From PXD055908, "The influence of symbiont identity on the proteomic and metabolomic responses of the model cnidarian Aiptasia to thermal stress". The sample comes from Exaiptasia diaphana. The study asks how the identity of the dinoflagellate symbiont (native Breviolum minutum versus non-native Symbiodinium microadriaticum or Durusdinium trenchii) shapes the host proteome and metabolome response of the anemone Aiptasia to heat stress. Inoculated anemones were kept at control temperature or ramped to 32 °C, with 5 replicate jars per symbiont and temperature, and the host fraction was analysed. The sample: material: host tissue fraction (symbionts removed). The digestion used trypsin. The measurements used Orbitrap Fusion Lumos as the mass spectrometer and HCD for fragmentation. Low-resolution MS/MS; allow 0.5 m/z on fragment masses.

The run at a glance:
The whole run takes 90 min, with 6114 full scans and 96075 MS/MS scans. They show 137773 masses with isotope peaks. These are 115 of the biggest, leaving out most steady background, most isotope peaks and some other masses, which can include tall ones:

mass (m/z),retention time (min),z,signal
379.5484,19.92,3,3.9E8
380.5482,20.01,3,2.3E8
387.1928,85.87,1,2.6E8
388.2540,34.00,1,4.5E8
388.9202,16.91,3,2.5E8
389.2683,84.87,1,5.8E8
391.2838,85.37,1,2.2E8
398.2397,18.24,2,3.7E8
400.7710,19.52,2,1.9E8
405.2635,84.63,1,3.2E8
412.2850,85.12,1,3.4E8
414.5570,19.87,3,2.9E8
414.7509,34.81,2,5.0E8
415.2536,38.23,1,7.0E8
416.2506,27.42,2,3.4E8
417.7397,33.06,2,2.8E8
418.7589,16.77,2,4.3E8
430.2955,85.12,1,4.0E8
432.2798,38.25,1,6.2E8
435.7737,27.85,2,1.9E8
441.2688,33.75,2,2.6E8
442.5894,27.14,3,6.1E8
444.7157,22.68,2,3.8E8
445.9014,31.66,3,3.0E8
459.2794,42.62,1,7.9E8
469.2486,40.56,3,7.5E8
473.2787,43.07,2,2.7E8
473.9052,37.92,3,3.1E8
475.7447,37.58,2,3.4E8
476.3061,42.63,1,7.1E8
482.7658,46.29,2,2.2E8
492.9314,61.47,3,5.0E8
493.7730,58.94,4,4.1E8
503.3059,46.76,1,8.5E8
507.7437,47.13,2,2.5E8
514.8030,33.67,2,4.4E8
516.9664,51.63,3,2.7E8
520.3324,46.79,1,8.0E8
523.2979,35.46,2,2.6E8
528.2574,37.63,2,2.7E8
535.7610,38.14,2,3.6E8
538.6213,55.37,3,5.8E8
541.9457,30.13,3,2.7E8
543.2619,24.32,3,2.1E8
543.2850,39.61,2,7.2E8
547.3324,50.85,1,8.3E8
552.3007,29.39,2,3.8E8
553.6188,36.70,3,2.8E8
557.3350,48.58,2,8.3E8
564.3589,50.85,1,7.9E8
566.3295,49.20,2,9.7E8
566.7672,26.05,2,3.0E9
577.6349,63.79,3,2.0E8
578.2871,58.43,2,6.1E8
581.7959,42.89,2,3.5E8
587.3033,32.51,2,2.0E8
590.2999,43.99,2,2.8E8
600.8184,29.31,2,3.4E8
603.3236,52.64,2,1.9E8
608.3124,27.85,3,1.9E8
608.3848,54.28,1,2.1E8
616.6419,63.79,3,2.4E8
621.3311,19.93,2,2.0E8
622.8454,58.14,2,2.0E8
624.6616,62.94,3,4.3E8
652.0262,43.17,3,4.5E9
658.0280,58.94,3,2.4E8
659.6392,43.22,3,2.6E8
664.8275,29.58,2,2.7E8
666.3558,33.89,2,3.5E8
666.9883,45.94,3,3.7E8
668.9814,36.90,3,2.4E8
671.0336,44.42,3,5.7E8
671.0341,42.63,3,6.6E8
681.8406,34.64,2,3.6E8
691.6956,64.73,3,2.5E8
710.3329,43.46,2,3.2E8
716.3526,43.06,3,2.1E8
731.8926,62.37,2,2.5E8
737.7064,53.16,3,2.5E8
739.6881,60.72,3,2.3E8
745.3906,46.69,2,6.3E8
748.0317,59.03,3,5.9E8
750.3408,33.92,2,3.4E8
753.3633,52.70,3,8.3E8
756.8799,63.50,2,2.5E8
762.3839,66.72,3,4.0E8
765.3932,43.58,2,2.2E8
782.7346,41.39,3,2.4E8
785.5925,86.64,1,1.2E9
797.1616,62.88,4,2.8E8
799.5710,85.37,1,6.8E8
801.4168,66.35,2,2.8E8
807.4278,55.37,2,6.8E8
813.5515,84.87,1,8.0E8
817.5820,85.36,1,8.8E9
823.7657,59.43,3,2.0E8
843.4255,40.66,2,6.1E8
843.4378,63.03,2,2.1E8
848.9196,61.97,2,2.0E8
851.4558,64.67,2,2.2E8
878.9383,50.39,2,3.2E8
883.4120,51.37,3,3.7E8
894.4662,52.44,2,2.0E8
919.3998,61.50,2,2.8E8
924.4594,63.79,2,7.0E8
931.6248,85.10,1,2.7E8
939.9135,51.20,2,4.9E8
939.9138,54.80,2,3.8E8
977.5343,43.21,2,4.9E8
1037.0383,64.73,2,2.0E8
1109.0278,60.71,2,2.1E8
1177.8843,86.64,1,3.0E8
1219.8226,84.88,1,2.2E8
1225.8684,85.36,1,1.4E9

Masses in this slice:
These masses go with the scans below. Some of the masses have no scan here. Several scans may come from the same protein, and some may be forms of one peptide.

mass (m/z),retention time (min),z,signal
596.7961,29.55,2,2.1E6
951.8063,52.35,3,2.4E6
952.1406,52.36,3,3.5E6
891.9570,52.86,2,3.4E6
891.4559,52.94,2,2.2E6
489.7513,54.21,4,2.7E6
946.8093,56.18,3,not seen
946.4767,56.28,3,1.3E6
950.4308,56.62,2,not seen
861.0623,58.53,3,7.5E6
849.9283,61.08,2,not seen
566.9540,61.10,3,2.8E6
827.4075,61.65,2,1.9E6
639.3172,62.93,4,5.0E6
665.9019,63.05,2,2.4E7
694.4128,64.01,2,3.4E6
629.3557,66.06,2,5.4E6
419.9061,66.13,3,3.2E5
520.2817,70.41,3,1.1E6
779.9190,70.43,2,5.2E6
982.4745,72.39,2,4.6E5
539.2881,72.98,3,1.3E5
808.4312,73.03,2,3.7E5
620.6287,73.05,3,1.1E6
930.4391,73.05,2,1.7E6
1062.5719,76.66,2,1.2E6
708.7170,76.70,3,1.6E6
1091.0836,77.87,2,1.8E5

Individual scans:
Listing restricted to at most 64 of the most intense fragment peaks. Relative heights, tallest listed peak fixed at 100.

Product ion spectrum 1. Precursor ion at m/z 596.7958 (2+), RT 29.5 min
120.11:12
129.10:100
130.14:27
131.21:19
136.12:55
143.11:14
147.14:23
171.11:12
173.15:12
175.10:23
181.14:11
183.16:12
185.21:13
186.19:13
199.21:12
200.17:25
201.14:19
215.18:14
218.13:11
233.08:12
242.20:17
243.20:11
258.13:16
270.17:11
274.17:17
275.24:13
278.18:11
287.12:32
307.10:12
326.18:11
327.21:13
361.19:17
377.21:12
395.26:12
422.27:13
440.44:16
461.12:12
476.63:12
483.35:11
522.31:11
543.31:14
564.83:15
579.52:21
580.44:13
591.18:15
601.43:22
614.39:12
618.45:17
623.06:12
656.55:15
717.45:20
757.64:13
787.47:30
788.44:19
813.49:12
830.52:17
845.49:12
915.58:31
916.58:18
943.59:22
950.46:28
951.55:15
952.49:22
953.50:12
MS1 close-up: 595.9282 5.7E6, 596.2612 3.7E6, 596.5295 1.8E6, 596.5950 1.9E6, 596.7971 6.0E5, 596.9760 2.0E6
Assignments: 175.10 [y1] | 274.17 [y2] | 601.43 [y5] | 787.47 [y6] | 915.58 [y7] | 278.18 [b2] | 788.44 [y6 M+1] | 916.58 [y7 M+1]
Peptide call: YNQWNNVVR
Match probability: 75%
Other candidates: none
From: Bifunctional glutamate/proline--tRNA ligase (A0A913YA95), if the peptide is right

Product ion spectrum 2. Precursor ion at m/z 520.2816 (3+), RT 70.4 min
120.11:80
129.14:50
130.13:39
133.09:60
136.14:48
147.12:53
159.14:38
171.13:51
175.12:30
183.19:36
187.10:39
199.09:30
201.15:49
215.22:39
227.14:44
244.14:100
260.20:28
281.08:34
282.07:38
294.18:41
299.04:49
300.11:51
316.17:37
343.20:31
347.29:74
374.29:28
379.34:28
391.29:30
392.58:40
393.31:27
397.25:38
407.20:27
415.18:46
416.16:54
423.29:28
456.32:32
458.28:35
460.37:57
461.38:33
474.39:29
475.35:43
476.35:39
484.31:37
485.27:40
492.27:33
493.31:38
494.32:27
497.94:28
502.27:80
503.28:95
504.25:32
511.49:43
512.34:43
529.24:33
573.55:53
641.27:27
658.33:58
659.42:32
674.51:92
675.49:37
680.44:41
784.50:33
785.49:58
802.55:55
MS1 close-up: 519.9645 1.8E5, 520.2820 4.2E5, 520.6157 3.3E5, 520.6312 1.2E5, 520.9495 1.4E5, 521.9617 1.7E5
Assignments: 147.12 [y1] | 260.20 [y2] | 347.29 [y3] | 460.37 [y4] | 573.55 [y5] | 674.51 [y6] | 802.55 [y7] | 244.14 [b2] | 343.20 [b3] | 458.28 [b4] | 529.24 [b5] | 658.33 [b6] | 379.34 [b7(2+)] | 129.14 [y1-H2O] | 641.27 [b6-NH3] | 659.42 [b6 M+1] | 675.49 [y6 M+1]
Peptide call: DQVDAEVQTLLSLK
Match probability: 99%
Other candidates: none
From: Bifunctional glutamate/proline--tRNA ligase (A0A913YA95)

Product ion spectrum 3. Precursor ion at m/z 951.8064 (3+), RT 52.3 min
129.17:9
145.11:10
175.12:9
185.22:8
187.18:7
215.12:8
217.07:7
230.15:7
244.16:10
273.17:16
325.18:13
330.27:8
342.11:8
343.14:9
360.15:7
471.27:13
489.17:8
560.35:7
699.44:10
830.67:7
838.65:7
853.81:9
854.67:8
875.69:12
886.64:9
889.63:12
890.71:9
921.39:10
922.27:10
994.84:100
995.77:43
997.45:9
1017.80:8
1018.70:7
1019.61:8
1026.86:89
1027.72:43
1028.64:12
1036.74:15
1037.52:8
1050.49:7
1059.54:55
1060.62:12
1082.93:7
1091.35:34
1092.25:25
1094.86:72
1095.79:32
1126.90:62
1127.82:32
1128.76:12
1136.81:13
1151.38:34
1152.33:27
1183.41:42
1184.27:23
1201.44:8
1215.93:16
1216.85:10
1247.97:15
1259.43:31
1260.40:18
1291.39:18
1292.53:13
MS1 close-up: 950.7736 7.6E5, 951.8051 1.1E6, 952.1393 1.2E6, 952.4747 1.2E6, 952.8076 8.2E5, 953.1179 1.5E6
Assignments: 175.12 [y1] | 921.39 [y16(2+)] | 1026.86 [y18(2+)] | 1091.35 [y19(2+)] | 1126.90 [y20(2+)] | 1183.41 [y21(2+)] | 1247.97 [y22(2+)] | 1291.39 [y23(2+)] | 145.11 [b2] | 273.17 [b3] | 360.15 [b4] | 489.17 [b5] | 560.35 [y5-NH3] | 342.11 [b4-H2O] | 343.14 [b4-NH3] | 471.27 [b5-H2O]
Peptide call: SGQSELAEPIAIRPTSETVM(+15.99)YPAYAR
Match probability: 90%
Other candidates: none
From: Bifunctional glutamate/proline--tRNA ligase (A0A913YA95)

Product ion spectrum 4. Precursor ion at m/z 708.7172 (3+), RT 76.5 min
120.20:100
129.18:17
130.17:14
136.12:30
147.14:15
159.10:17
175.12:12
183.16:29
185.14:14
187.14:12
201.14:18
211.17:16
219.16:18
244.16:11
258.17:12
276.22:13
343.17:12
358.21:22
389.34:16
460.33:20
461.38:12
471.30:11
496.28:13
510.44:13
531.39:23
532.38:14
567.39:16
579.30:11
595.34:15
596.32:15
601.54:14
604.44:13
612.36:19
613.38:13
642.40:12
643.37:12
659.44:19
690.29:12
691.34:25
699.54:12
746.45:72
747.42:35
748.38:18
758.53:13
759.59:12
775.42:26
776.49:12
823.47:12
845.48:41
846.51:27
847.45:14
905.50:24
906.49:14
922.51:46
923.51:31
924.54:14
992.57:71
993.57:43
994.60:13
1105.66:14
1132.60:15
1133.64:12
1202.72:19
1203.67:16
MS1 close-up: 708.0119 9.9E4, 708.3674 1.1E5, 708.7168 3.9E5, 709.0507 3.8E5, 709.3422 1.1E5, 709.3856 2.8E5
Assignments: 147.14 [y1] | 276.22 [y2] | 389.34 [y3] | 460.33 [y4] | 531.39 [y5] | 659.44 [y6] | 746.45 [y7] | 845.48 [y8] | 992.57 [y9] | 1105.66 [y10] | 1202.72 [y11] | 612.36 [b6] | 775.42 [b7] | 922.51 [b8] | 510.44 [b9(2+)] | 1132.60 [b10] | 129.18 [y1-H2O] | 258.17 [y2-H2O] | 642.40 [y6-NH3] | 496.28 [b5-NH3] | 595.34 [b6-NH3] | 905.50 [b8-NH3] | 120.20 [immonium F] | 136.12 [immonium Y] | 747.42 [y7 M+1] | 776.49 [b7 M+1] | 846.51 [y8 M+1] | 906.49 [b8-NH3 M+1] | 923.51 [b8 M+1] | 993.57 [y9 M+1] | 1133.64 [b10 M+1] | 1203.67 [y11 M+1]
Peptide call: LGVENVYFPIFVSQAALEK
Match probability: 99%
Other candidates: none
From: Bifunctional glutamate/proline--tRNA ligase (A0A913YA95)

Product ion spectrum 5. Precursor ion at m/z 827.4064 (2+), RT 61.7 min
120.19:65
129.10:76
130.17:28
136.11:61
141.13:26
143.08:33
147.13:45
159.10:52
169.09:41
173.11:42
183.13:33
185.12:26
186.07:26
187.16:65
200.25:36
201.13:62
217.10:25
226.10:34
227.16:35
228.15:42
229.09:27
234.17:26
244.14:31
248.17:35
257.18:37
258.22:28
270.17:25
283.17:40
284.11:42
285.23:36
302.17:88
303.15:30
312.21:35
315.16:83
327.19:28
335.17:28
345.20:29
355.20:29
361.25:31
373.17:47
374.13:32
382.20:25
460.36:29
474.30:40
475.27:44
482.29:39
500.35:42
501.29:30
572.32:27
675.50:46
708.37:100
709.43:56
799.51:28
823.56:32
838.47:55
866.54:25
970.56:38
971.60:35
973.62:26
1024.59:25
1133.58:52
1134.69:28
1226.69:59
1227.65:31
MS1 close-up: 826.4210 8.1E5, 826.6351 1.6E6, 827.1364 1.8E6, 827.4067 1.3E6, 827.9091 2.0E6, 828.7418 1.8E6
Assignments: 147.13 [y1] | 248.17 [y2] | 361.25 [y3] | 460.36 [y4] | 675.50 [y6] | 838.47 [y7] | 1024.59 [y8] | 1226.69 [y10] | 201.13 [b2] | 315.16 [b3] | 129.10 [y1-H2O] | 183.13 [b2-H2O] | 173.11 [a2] | 136.11 [immonium Y] | 159.10 [immonium W] | 1227.65 [y10 M+1]
Peptide call: AENLSDWYSQVITK
Match probability: 99%
Other candidates: none
From: Bifunctional glutamate/proline--tRNA ligase (A0A913YA95)

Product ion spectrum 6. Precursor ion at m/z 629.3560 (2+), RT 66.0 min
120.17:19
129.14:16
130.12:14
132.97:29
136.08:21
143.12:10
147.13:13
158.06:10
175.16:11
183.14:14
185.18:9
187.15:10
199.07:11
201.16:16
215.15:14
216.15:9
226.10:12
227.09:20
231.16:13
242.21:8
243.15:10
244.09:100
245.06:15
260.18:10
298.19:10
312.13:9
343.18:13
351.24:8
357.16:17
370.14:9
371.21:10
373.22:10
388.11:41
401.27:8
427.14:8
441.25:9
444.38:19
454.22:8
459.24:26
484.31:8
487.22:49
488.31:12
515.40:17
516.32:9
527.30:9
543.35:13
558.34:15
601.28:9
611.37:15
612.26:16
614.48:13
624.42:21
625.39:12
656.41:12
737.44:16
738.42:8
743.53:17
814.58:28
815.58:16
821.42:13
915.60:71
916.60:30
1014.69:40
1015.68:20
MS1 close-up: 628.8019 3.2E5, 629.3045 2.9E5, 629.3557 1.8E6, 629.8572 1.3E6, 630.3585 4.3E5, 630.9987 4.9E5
Assignments: 147.13 [y1] | 260.18 [y2] | 373.22 [y3] | 444.38 [y4] | 614.48 [y6] | 743.53 [y7] | 814.58 [y8] | 915.60 [y9] | 1014.69 [y10] | 244.09 [b2] | 343.18 [b3] | 129.14 [y1-H2O] | 242.21 [y2-H2O] | 226.10 [b2-H2O] | 227.09 [b2-NH3] | 515.40 [y5 or b5] | 815.58 [y8 M+1] | 916.60 [y9 M+1] | 1015.68 [y10 M+1]
Peptide call: DQVTAEVAALLK
Match probability: 99%
Other candidates: none
From: Bifunctional glutamate/proline--tRNA ligase (A0A913YA95)

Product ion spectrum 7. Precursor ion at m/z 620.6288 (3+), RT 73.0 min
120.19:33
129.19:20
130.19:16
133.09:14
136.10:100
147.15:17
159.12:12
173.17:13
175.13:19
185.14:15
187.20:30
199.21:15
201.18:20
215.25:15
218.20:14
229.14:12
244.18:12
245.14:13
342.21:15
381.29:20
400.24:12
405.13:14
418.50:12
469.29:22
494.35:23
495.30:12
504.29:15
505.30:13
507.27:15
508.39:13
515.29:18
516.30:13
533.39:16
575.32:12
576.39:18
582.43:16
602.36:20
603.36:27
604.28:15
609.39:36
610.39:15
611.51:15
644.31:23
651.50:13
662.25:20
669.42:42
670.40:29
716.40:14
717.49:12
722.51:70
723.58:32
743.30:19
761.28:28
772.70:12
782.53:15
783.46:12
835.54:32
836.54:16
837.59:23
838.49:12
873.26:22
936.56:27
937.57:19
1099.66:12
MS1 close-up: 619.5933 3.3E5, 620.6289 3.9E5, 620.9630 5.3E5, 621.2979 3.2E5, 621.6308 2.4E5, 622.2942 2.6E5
Assignments: 147.15 [y1] | 218.20 [y2] | 381.29 [y3] | 494.35 [y4] | 609.39 [y5] | 722.51 [y6] | 835.54 [y7] | 418.50 [y7(2+)] | 936.56 [y8] | 1099.66 [y9] | 837.59 [y14(2+)] | 187.20 [b2] | 662.25 [b6] | 761.28 [b7] | 129.19 [y1-H2O] | 201.18 [y2-NH3] | 743.30 [b7-H2O] | 504.29 [b9-H2O(2+)] | 159.12 [a2] | 136.10 [immonium Y] | 610.39 [y5 M+1] | 723.58 [y6 M+1] | 836.54 [y7 M+1] | 937.57 [y8 M+1]
Peptide call: EGAC(+57.02)DEVYTILDLYAK
Match probability: 99%
Other candidates: none
From: Bifunctional glutamate/proline--tRNA ligase (A0A913YA95)

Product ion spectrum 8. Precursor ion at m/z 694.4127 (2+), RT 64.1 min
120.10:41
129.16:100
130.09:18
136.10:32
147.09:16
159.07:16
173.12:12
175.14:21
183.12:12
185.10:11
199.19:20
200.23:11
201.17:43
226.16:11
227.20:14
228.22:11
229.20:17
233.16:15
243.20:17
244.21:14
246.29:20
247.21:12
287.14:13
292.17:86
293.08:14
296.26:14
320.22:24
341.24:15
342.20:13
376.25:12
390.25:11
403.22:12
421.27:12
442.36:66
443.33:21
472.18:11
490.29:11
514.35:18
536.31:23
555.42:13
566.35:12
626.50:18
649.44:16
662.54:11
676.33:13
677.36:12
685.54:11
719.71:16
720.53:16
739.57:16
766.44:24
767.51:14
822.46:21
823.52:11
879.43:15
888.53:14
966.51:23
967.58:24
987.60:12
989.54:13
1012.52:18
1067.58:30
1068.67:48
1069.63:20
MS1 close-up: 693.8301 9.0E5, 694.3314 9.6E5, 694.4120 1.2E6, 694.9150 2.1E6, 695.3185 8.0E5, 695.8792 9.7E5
Assignments: 147.09 [y1] | 246.29 [y2] | 442.36 [y4] | 555.42 [y5] | 626.50 [y6] | 739.57 [y7] | 967.58 [y9] | 1068.67 [y10] | 320.22 [b2] | 421.27 [b3] | 536.31 [b4] | 649.44 [b5] | 229.20 [y2-NH3] | 403.22 [b3-H2O] | 129.16 [a1] | 292.17 [a2] | 685.54 [p-H2O(2+)] | 136.10 [immonium Y] | 443.33 [y4 M+1] | 1069.63 [y10 M+1]
Peptide call: (+57.02)-VYTDLLAIPVVK
Match probability: 70%
Other candidates: none
From: Bifunctional glutamate/proline--tRNA ligase (A0A913YA95), if the peptide is right

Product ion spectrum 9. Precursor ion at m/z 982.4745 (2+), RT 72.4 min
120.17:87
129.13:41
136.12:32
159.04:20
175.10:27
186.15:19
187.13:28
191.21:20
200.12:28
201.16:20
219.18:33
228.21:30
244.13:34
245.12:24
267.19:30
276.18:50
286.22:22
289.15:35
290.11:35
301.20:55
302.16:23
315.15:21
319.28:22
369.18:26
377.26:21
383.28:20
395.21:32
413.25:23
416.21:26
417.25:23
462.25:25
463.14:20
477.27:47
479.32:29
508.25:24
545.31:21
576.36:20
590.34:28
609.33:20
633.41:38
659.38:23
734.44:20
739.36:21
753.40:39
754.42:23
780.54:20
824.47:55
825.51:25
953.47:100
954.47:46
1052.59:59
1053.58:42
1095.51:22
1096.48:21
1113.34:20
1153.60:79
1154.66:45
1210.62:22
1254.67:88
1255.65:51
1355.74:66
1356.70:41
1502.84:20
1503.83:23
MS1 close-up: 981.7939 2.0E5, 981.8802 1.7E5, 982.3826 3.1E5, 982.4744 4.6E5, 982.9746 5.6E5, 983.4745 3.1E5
Assignments: 175.10 [y1] | 319.28 [y3] | 477.27 [y5] | 590.34 [y6] | 753.40 [y7] | 824.47 [y8] | 953.47 [y9] | 1052.59 [y10] | 1153.60 [y11] | 1254.67 [y12] | 1355.74 [y13] | 1502.84 [y14] | 219.18 [b2] | 276.18 [b3] | 462.25 [b5] | 609.33 [b6] | 301.20 [y3-H2O] | 191.21 [a2] | 136.12 [immonium Y] | 754.42 [y7 M+1] | 825.51 [y8 M+1] | 954.47 [y9 M+1] | 1053.58 [y10 M+1] | 1154.66 [y11 M+1] | 1255.65 [y12 M+1] | 1356.70 [y13 M+1] | 1503.83 [y14 M+1]
Peptide call: FAGADFTTTVEAYISASGR
Match probability: 99%
Other candidates: none
From: Bifunctional glutamate/proline--tRNA ligase (A0A913YA95)

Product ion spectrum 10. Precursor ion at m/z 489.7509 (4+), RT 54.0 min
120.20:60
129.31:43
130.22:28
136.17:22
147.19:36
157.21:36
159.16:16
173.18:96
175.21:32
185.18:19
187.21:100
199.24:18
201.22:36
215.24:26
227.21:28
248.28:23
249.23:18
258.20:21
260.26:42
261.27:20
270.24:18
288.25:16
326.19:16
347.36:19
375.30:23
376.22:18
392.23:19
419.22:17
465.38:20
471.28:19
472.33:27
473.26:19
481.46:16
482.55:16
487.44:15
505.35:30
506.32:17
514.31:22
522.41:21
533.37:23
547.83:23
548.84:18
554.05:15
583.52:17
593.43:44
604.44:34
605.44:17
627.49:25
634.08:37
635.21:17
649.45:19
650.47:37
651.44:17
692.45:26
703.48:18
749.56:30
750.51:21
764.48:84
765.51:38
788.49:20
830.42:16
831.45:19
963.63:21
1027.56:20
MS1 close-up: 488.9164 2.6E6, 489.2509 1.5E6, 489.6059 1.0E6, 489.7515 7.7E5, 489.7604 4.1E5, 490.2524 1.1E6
Assignments: 147.19 [y1] | 248.28 [y2] | 347.36 [y3] | 533.37 [y4] | 604.44 [y5] | 703.48 [y6] | 465.38 [y8(2+)] | 258.20 [b2] | 187.21 [b3(2+)] | 1027.56 [b9] | 514.31 [b9(2+)] | 627.49 [b11(2+)] | 505.35 [b9-H2O(2+)] | 120.20 [immonium F] | 159.16 [immonium W] | 605.44 [y5 M+1]
Peptide call: EKDHIADFAPEVAWVTK
Match probability: 98%
Other candidates: none
From: Bifunctional glutamate/proline--tRNA ligase (A0A913YA95)

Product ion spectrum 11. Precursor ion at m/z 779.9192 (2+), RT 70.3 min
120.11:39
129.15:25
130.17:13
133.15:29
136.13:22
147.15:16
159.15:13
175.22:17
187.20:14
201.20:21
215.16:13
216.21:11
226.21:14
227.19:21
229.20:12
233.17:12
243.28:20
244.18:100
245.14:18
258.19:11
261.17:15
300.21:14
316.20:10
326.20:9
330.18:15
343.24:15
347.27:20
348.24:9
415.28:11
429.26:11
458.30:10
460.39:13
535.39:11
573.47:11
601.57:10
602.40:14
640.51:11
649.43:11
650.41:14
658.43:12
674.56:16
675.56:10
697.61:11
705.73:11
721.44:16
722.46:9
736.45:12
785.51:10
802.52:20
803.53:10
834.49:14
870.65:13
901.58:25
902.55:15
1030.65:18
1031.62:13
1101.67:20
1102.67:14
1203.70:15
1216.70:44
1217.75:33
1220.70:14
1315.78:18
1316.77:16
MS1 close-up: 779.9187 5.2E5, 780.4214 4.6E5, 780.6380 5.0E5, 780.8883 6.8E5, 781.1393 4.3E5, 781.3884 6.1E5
Same neutral mass as scan 2, in a different charge state and at about the same time. Shared peaks include that scan's b3, b4, y1, y3, y4, y5, y6 and y7.
Assignments: 147.15 [y1] | 347.27 [y3] | 460.39 [y4] | 573.47 [y5] | 674.56 [y6] | 802.52 [y7] | 901.58 [y8] | 1030.65 [y9] | 1101.67 [y10] | 1216.70 [y11] | 1315.78 [y12] | 244.18 [b2] | 343.24 [b3] | 458.30 [b4] | 129.15 [y1-H2O] | 785.51 [y7-NH3] | 226.21 [b2-H2O] | 227.19 [b2-NH3] | 326.20 [b3-NH3] | 658.43 [b6 or y12(2+)] | 803.53 [y7 M+1] | 902.55 [y8 M+1] | 1031.62 [y9 M+1] | 1102.67 [y10 M+1] | 1217.75 [y11 M+1] | 1316.77 [y12 M+1]
Peptide call: DQVDAEVQTLLSLK
Match probability: 99%
Other candidates: none
From: Bifunctional glutamate/proline--tRNA ligase (A0A913YA95)

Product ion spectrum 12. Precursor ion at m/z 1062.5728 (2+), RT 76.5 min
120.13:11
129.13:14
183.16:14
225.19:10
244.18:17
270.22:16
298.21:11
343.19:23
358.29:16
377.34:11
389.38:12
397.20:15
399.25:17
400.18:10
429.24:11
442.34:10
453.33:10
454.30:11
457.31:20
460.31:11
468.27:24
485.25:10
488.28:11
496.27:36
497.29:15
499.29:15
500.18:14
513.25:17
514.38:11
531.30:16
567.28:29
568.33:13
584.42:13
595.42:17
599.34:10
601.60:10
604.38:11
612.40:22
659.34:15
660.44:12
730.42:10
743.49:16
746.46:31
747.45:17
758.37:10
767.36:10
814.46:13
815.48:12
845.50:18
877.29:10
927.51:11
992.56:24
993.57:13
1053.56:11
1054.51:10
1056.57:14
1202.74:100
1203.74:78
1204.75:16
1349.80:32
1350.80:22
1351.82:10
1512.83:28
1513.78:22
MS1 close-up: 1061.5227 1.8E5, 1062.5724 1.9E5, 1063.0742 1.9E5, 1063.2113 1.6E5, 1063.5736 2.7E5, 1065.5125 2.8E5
The same neutral mass as scan 4, at another charge and at about the same time. The peaks in common include scan 4's y3, y4, y5, y6, y7, y8, y9 and y11.
Assignments: 389.38 [y3] | 460.31 [y4] | 531.30 [y5] | 659.34 [y6] | 746.46 [y7] | 845.50 [y8] | 992.56 [y9] | 1202.74 [y11] | 1349.80 [y12] | 1512.83 [y13] | 270.22 [b3] | 399.25 [b4] | 513.25 [b5] | 612.40 [b6] | 129.13 [y1-H2O] | 442.34 [y4-H2O] | 496.27 [b5-NH3] | 595.42 [b6-NH3] | 758.37 [b7-NH3] | 485.25 [a5] | 584.42 [a6] | 1053.56 [p-H2O(2+)] | 120.13 [immonium F] | 497.29 [b5-NH3 M+1] | 993.57 [y9 M+1] | 1203.74 [y11 M+1] | 1350.80 [y12 M+1] | 1513.78 [y13 M+1]
Peptide call: LGVENVYFPIFVSQAALEK
Match probability: 99%
Other candidates: none
From: Bifunctional glutamate/proline--tRNA ligase (A0A913YA95)

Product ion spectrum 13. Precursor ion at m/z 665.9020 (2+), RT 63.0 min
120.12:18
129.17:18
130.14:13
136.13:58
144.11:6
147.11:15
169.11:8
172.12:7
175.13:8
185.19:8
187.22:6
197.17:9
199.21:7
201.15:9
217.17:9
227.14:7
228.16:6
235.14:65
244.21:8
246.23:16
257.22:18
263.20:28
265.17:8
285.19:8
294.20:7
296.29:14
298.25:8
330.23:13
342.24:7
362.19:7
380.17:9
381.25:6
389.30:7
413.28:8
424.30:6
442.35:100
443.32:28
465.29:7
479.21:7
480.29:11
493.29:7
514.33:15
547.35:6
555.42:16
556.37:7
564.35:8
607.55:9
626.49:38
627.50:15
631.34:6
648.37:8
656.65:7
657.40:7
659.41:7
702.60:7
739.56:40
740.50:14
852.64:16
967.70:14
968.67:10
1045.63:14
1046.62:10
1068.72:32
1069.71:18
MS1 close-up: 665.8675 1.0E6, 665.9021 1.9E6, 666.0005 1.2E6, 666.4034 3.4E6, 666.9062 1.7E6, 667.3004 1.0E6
Assignments: 147.11 [y1] | 246.23 [y2] | 442.35 [y4] | 555.42 [y5] | 626.49 [y6] | 739.56 [y7] | 852.64 [y8] | 967.70 [y9] | 1068.72 [y10] | 263.20 [b2] | 479.21 [b4] | 129.17 [y1-H2O] | 424.30 [y4-H2O] | 607.55 [y11-H2O(2+)] | 235.14 [a2] | 564.35 [a5] | 136.13 [immonium Y] | 443.32 [y4 M+1] | 556.37 [y5 M+1] | 627.50 [y6 M+1] | 740.50 [y7 M+1] | 968.67 [y9 M+1] | 1069.71 [y10 M+1]
Peptide call: VYTDLLAIPVVK
Match probability: 99%
Other candidates: none
From: Bifunctional glutamate/proline--tRNA ligase (A0A913YA95)

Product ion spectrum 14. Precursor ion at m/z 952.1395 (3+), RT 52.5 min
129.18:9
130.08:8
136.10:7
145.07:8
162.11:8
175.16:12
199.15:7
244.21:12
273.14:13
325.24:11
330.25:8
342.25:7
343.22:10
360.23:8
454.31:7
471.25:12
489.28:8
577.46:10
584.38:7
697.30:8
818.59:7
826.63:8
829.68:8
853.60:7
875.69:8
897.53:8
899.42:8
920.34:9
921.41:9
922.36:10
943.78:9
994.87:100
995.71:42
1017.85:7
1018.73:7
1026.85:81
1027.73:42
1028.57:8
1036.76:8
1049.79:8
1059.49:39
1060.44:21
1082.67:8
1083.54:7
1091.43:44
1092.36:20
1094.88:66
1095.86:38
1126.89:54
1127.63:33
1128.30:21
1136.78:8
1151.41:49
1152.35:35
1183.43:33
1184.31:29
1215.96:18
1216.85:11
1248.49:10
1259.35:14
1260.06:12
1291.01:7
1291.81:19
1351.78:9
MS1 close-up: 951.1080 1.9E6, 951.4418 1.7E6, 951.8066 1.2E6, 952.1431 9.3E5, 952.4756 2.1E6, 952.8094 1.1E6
Assignments: 175.16 [y1] | 577.46 [y5] | 829.68 [y14(2+)] | 921.41 [y16(2+)] | 1026.85 [y18(2+)] | 1091.43 [y19(2+)] | 1126.89 [y20(2+)] | 1183.43 [y21(2+)] | 1291.01 [y23(2+)] | 145.07 [b2] | 273.14 [b3] | 360.23 [b4] | 489.28 [b5] | 899.42 [b9] | 342.25 [b4-H2O] | 343.22 [b4-NH3] | 471.25 [b5-H2O] | 584.38 [b6-H2O] | 136.10 [immonium Y]
Peptide call: SGQSELAEPIAIRPTSETVM(+15.99)YPAYAR with an M+1 precursor
Match probability: 99%
Other candidates: none
From: Bifunctional glutamate/proline--tRNA ligase (A0A913YA95)

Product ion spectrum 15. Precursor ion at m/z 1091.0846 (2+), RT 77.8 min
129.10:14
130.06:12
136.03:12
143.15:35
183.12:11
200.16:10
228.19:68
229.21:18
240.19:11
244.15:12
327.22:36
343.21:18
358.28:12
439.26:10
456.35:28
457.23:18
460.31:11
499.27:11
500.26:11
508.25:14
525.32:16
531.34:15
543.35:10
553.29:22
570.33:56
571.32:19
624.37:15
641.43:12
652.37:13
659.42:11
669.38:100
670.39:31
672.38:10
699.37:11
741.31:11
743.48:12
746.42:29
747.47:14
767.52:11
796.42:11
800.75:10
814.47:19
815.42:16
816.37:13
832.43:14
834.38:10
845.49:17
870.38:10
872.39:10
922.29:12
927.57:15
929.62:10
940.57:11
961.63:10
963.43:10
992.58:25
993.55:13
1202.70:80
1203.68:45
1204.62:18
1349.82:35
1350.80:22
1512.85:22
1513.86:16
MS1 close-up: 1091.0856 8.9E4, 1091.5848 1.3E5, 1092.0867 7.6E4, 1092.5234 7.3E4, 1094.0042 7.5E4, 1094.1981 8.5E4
Compared with scan 12, the neutral mass is about 57.02 Da heavier. Recurring here: scan 12's y5, y6, y7, y8, y9, y11, y12 and y13. Shifted by that mass: that scan's b3 to 327.22, b4 to 456.35, b5 to 570.33, b6 to 669.38.
Assignments: 460.31 [y4] | 531.34 [y5] | 659.42 [y6] | 746.42 [y7] | 845.49 [y8] | 992.58 [y9] | 1202.70 [y11] | 1349.82 [y12] | 1512.85 [y13] | 228.19 [b2] | 327.22 [b3] | 456.35 [b4] | 570.33 [b5] | 669.38 [b6] | 832.43 [b7] | 129.10 [y1-H2O] | 553.29 [b5-NH3] | 652.37 [b6-NH3] | 814.47 [b7-H2O] | 143.15 [a1] | 200.16 [a2] | 641.43 [a6 or y6-H2O] | 136.03 [immonium Y] | 571.32 [b5 M+1] | 670.39 [b6 M+1] | 747.47 [y7 M+1] | 993.55 [y9 M+1] | 1203.68 [y11 M+1] | 1350.80 [y12 M+1] | 1513.86 [y13 M+1]
Peptide call: (+57.02)-LGVENVYFPIFVSQAALEK
Match probability: 70%
Other candidates: none
From: Bifunctional glutamate/proline--tRNA ligase (A0A913YA95), if the peptide is right

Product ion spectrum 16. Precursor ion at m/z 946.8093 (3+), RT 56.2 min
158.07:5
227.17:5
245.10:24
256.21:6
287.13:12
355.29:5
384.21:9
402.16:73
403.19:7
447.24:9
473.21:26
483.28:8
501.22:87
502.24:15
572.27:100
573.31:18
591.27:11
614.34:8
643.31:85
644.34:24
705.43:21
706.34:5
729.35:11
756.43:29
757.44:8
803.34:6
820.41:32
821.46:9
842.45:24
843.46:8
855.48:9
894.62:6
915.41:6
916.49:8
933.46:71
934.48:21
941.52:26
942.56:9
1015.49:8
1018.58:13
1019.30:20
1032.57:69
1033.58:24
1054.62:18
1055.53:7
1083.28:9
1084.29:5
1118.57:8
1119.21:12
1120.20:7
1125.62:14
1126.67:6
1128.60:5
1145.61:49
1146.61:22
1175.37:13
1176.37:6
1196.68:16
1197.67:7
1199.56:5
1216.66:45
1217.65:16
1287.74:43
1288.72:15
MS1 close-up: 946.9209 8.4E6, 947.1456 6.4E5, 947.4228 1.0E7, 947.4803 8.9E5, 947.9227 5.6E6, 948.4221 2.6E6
Assignments: no assignments
Peptide call: none found

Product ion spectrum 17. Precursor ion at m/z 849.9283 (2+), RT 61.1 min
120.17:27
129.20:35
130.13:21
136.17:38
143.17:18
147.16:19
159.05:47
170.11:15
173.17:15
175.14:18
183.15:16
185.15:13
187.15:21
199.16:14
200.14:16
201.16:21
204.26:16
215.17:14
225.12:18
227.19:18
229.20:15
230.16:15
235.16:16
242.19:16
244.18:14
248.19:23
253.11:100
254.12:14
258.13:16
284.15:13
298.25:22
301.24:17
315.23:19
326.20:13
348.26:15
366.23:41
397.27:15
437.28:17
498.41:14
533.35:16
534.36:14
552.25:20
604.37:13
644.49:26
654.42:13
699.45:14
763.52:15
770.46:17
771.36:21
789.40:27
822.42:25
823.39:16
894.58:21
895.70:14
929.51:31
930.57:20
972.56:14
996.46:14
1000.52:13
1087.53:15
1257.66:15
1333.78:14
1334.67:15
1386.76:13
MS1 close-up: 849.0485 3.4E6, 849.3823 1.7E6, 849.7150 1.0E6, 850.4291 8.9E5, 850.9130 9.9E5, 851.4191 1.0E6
Compared with scan 10, this peptide measures about 257.13 Da lighter. Recurring here: that scan's y1, y2, y4 and y5. Moved by the same mass: scan 10's b9 to 770.46 (b7 here).
Assignments: 147.16 [y1] | 248.19 [y2] | 533.35 [y4] | 604.37 [y5] | 929.51 [y8] | 1000.52 [y9] | 1333.78 [y12] | 253.11 [b2] | 366.23 [b3] | 437.28 [b4] | 552.25 [b5] | 699.45 [b6] | 770.46 [b7] | 996.46 [b9] | 129.20 [y1-H2O] | 235.16 [b2-H2O] | 348.26 [b3-H2O] | 1334.67 [b12-H2O] | 225.12 [a2] | 120.17 [immonium F] | 159.05 [immonium W] | 930.57 [y8 M+1]
Peptide call: DHIADFAPEVAWVTK
Match probability: 99%
Other candidates: none
From: Bifunctional glutamate/proline--tRNA ligase (A0A913YA95)

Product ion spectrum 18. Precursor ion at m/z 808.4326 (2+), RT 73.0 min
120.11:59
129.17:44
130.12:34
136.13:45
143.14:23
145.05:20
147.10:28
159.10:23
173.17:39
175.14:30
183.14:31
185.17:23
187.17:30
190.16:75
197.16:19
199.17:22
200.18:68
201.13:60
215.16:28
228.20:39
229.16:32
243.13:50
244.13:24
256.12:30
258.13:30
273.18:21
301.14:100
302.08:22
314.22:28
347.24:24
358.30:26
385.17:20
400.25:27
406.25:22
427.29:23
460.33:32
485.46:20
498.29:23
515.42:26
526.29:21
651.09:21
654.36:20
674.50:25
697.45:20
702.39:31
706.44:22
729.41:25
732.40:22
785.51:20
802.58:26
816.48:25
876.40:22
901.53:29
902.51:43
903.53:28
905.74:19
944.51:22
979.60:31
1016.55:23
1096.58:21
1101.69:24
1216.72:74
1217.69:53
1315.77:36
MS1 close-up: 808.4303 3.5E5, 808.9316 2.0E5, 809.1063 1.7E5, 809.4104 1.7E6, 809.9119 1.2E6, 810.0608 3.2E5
Relative to scan 11, this peptide measures about 57.03 Da heavier. The peaks in common include scan 11's y3, y4, y6, y7, y8, y10, y11 and y12. Shifted by that mass: scan 11's b2 to 301.14, b3 to 400.25.
Assignments: 147.10 [y1] | 347.24 [y3] | 460.33 [y4] | 674.50 [y6] | 802.58 [y7] | 901.53 [y8] | 1101.69 [y10] | 1216.72 [y11] | 1315.77 [y12] | 173.17 [b1] | 301.14 [b2] | 400.25 [b3] | 129.17 [y1-H2O] | 785.51 [y7-NH3] | 498.29 [b4-NH3] | 697.45 [b6-H2O] | 145.05 [a1] | 273.18 [a2] | 1217.69 [y11 M+1]
Peptide call: (+57.02)-DQVDAEVQTLLSLK
Match probability: 85%
Other candidates: none
From: Bifunctional glutamate/proline--tRNA ligase (A0A913YA95)

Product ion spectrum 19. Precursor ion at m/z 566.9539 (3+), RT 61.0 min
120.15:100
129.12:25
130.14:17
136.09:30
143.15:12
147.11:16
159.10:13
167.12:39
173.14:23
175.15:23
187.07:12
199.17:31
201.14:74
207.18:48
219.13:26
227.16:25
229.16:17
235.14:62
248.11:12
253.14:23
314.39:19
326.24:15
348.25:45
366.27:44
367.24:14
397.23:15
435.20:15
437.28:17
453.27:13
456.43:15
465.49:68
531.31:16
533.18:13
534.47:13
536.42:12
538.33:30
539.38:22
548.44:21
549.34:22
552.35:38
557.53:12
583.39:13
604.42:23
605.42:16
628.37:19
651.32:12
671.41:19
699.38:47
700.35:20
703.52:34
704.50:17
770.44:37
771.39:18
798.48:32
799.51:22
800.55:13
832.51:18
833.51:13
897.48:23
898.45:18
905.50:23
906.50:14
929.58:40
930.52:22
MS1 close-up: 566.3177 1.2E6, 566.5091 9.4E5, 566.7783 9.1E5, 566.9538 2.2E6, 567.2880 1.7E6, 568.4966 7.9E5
Same neutral mass as scan 17, in a different charge state and at about the same time. Recurring here: scan 17's b4, b5, b6, b7, y1, y2, y5 and y8.
Assignments: 147.11 [y1] | 248.11 [y2] | 604.42 [y5] | 703.52 [y6] | 832.51 [y7] | 929.58 [y8] | 465.49 [y8(2+)] | 253.14 [b2] | 366.27 [b3] | 437.28 [b4] | 219.13 [b4(2+)] | 552.35 [b5] | 699.38 [b6] | 770.44 [b7] | 548.44 [b10(2+)] | 235.14 [b2-H2O] | 348.25 [b3-H2O] | 671.41 [a6] | 120.15 [immonium F] | 159.10 [immonium W] | 367.24 [b3 M+1] | 700.35 [b6 M+1] | 704.50 [y6 M+1] | 771.39 [b7 M+1] | 930.52 [y8 M+1]
Peptide call: DHIADFAPEVAWVTK
Match probability: 99%
Other candidates: none
From: Bifunctional glutamate/proline--tRNA ligase (A0A913YA95)

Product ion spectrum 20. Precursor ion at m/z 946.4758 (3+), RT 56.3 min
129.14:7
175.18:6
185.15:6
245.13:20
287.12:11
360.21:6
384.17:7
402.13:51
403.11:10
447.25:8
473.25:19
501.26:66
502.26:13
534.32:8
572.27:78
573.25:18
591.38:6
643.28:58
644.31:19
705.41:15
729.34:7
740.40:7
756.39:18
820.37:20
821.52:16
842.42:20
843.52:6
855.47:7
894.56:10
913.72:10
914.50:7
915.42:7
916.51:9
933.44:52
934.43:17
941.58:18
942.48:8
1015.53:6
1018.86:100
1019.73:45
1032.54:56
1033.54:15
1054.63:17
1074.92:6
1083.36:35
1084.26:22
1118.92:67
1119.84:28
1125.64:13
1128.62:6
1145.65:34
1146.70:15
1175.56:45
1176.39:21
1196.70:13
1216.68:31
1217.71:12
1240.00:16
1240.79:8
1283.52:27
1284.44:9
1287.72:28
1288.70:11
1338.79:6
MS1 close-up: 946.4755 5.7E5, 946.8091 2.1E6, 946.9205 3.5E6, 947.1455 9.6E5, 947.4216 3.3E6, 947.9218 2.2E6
Compared with scan 3, the neutral mass is about 15.99 Da lighter. Recurring here: scan 3's b4 and y1. Moved by the same mass, divided by the ion's charge: that scan's y16(2+) to 913.72, y18(2+) to 1018.86, y20(2+) to 1118.92, y21(2+) to 1175.56, y22(2+) to 1240.00.
Assignments: 175.18 [y1] | 740.40 [y6] | 913.72 [y16(2+)] | 1018.86 [y18(2+)] | 1118.92 [y20(2+)] | 1175.56 [y21(2+)] | 1240.00 [y22(2+)] | 1283.52 [y23(2+)] | 360.21 [b4] | 1196.70 [b12] | 1054.63 [y9-NH3] | 245.13 [a3 or b5(2+)] | 1083.36 [y19(2+) or b11] | 1287.72 [y11 or b24-H2O(2+)]
Peptide call: SGQSELAEPIAIRPTSETVMYPAYAR
Match probability: 90%
Other candidates: none
From: Bifunctional glutamate/proline--tRNA ligase (A0A913YA95)

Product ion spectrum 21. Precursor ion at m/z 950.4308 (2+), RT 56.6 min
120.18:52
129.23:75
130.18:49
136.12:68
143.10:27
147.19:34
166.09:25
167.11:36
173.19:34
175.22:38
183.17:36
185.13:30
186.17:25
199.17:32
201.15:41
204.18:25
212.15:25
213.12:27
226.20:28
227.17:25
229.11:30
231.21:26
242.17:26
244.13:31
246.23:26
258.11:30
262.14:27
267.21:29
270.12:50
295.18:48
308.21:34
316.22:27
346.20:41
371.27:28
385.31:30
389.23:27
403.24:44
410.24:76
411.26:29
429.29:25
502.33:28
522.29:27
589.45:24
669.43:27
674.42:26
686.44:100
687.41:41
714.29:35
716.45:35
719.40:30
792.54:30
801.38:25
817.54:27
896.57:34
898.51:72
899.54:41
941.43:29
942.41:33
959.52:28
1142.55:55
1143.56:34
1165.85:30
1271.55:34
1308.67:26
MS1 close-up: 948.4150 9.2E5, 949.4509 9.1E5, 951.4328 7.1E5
Assignments: 147.19 [y1] | 403.24 [y3] | 502.33 [y4] | 589.45 [y5] | 686.44 [y6] | 801.38 [y7] | 898.51 [y8] | 1142.55 [y10] | 295.18 [b2] | 410.24 [b3] | 258.11 [y2-NH3] | 385.31 [y3-H2O] | 669.43 [y6-NH3] | 267.21 [a2] | 411.26 [b3 M+1] | 687.41 [y6 M+1] | 899.54 [y8 M+1] | 1143.56 [y10 M+1]
Peptide call: M(+15.99)FDISFEDPDPSVQQK with an M+1 precursor
Match probability: 99%
Other candidates: none
From: Bifunctional glutamate/proline--tRNA ligase (A0A913YA95)

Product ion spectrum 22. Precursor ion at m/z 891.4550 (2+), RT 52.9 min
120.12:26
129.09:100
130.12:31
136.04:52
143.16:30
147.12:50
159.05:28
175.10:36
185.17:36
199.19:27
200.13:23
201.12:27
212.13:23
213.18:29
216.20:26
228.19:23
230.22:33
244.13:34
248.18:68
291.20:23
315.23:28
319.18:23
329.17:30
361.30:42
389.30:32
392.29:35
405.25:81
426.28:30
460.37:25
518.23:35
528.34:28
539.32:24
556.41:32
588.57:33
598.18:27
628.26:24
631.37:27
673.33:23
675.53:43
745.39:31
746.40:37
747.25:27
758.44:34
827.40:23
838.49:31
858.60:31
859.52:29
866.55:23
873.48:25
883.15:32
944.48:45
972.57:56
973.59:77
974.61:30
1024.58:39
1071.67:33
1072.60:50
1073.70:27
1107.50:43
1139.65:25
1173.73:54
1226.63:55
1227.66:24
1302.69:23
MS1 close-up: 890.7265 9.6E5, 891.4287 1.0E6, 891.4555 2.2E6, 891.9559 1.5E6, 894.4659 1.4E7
Against scan 5, the neutral mass is about 128.10 Da heavier. Shared peaks include scan 5's y1, y2, y3, y4, y6, y7, y8 and y10. Moved by the same mass: that scan's b2 to 329.17 (b3 here).
Assignments: 147.12 [y1] | 248.18 [y2] | 361.30 [y3] | 460.37 [y4] | 675.53 [y6] | 838.49 [y7] | 1024.58 [y8] | 1139.65 [y9] | 1226.63 [y10] | 827.40 [y14(2+)] | 200.13 [b2] | 329.17 [b3] | 556.41 [b5] | 758.44 [b7] | 944.48 [b8] | 1107.50 [b9] | 129.09 [y1-H2O] | 539.32 [b5-NH3] | 528.34 [a5] | 136.04 [immonium Y] | 159.05 [immonium W] | 1227.66 [y10 M+1]
Peptide call: KAENLSDWYSQVITK
Match probability: 99%
Other candidates: none
From: Bifunctional glutamate/proline--tRNA ligase (A0A913YA95)

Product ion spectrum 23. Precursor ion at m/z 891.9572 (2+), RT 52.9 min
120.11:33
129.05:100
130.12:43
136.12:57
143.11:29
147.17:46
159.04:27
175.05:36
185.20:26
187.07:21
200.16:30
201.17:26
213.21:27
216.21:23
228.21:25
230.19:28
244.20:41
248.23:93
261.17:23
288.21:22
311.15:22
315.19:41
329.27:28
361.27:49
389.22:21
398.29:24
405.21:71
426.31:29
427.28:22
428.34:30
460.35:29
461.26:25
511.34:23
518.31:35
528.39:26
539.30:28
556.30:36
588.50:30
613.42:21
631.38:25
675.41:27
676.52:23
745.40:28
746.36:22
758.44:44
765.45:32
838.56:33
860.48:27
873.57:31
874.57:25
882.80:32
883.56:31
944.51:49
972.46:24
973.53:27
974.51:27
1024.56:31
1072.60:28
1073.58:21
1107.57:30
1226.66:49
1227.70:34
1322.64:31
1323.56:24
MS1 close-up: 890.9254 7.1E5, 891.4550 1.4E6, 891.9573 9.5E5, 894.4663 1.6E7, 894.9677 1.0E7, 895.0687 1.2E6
Assignments: 147.17 [y1] | 248.23 [y2] | 361.27 [y3] | 460.35 [y4] | 588.50 [y5] | 675.41 [y6] | 838.56 [y7] | 1024.56 [y8] | 1226.66 [y10] | 200.16 [b2] | 329.27 [b3] | 556.30 [b5] | 758.44 [b7] | 944.51 [b8] | 1107.57 [b9] | 1322.64 [b11] | 230.19 [y2-H2O] | 311.15 [b3-H2O] | 426.31 [b4-NH3] | 539.30 [b5-NH3] | 528.39 [a5] | 882.80 [p-H2O(2+)] | 136.12 [immonium Y] | 159.04 [immonium W] | 1227.70 [y10 M+1] | 1323.56 [b11 M+1]
Peptide call: KAENLSDWYSQVITK with an M+1 precursor
Match probability: 99%
Other candidates: none
From: Bifunctional glutamate/proline--tRNA ligase (A0A913YA95)

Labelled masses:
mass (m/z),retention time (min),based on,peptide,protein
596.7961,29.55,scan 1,YNQWNNVVR (uncertain),"Bifunctional glutamate/proline--tRNA ligase (A0A913YA95), if the peptide is right"
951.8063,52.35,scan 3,SGQSELAEPIAIRPTSETVM(+15.99)YPAYAR,Bifunctional glutamate/proline--tRNA ligase (A0A913YA95)
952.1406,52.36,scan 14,SGQSELAEPIAIRPTSETVM(+15.99)YPAYAR with an M+1 precursor,Bifunctional glutamate/proline--tRNA ligase (A0A913YA95)
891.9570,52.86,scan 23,KAENLSDWYSQVITK with an M+1 precursor,Bifunctional glutamate/proline--tRNA ligase (A0A913YA95)
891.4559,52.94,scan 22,KAENLSDWYSQVITK,Bifunctional glutamate/proline--tRNA ligase (A0A913YA95)
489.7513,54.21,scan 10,EKDHIADFAPEVAWVTK,Bifunctional glutamate/proline--tRNA ligase (A0A913YA95)
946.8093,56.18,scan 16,not assigned,-
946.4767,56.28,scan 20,SGQSELAEPIAIRPTSETVMYPAYAR,Bifunctional glutamate/proline--tRNA ligase (A0A913YA95)
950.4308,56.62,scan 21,M(+15.99)FDISFEDPDPSVQQK with an M+1 precursor,Bifunctional glutamate/proline--tRNA ligase (A0A913YA95)
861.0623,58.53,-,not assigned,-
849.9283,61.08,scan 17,DHIADFAPEVAWVTK,Bifunctional glutamate/proline--tRNA ligase (A0A913YA95)
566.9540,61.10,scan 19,DHIADFAPEVAWVTK,Bifunctional glutamate/proline--tRNA ligase (A0A913YA95)
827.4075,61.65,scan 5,AENLSDWYSQVITK,Bifunctional glutamate/proline--tRNA ligase (A0A913YA95)
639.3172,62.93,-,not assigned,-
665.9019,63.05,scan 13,VYTDLLAIPVVK,Bifunctional glutamate/proline--tRNA ligase (A0A913YA95)
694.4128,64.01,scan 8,(+57.02)-VYTDLLAIPVVK (uncertain),"Bifunctional glutamate/proline--tRNA ligase (A0A913YA95), if the peptide is right"
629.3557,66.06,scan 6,DQVTAEVAALLK,Bifunctional glutamate/proline--tRNA ligase (A0A913YA95)
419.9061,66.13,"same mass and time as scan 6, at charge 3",DQVTAEVAALLK,Bifunctional glutamate/proline--tRNA ligase (A0A913YA95)
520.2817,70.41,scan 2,DQVDAEVQTLLSLK,Bifunctional glutamate/proline--tRNA ligase (A0A913YA95)
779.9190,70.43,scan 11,DQVDAEVQTLLSLK,Bifunctional glutamate/proline--tRNA ligase (A0A913YA95)
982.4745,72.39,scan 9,FAGADFTTTVEAYISASGR,Bifunctional glutamate/proline--tRNA ligase (A0A913YA95)
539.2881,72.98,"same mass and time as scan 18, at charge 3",(+57.02)-DQVDAEVQTLLSLK,Bifunctional glutamate/proline--tRNA ligase (A0A913YA95)
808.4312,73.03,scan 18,(+57.02)-DQVDAEVQTLLSLK,Bifunctional glutamate/proline--tRNA ligase (A0A913YA95)
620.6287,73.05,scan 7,EGAC(+57.02)DEVYTILDLYAK,Bifunctional glutamate/proline--tRNA ligase (A0A913YA95)
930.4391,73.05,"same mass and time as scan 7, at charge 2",EGAC(+57.02)DEVYTILDLYAK,Bifunctional glutamate/proline--tRNA ligase (A0A913YA95)
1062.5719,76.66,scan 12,LGVENVYFPIFVSQAALEK,Bifunctional glutamate/proline--tRNA ligase (A0A913YA95)
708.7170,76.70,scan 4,LGVENVYFPIFVSQAALEK,Bifunctional glutamate/proline--tRNA ligase (A0A913YA95)
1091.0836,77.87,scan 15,(+57.02)-LGVENVYFPIFVSQAALEK (uncertain),"Bifunctional glutamate/proline--tRNA ligase (A0A913YA95), if the peptide is right"

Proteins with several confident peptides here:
- Scans 2, 3, 4, 5, 6, 7, 9, 10, 11, 12, 13, 14, 17, 18, 19, 20, 21, 22 and 23: 12 peptides of Bifunctional glutamate/proline--tRNA ligase (A0A913YA95). These scans cover residues 814-825, 896-909, 973-987, 1024-1085, 1133-1160, 1169-1187 and 1204-1219 of its 1468 residues. Scans 1, 8 and 15 may belong here too.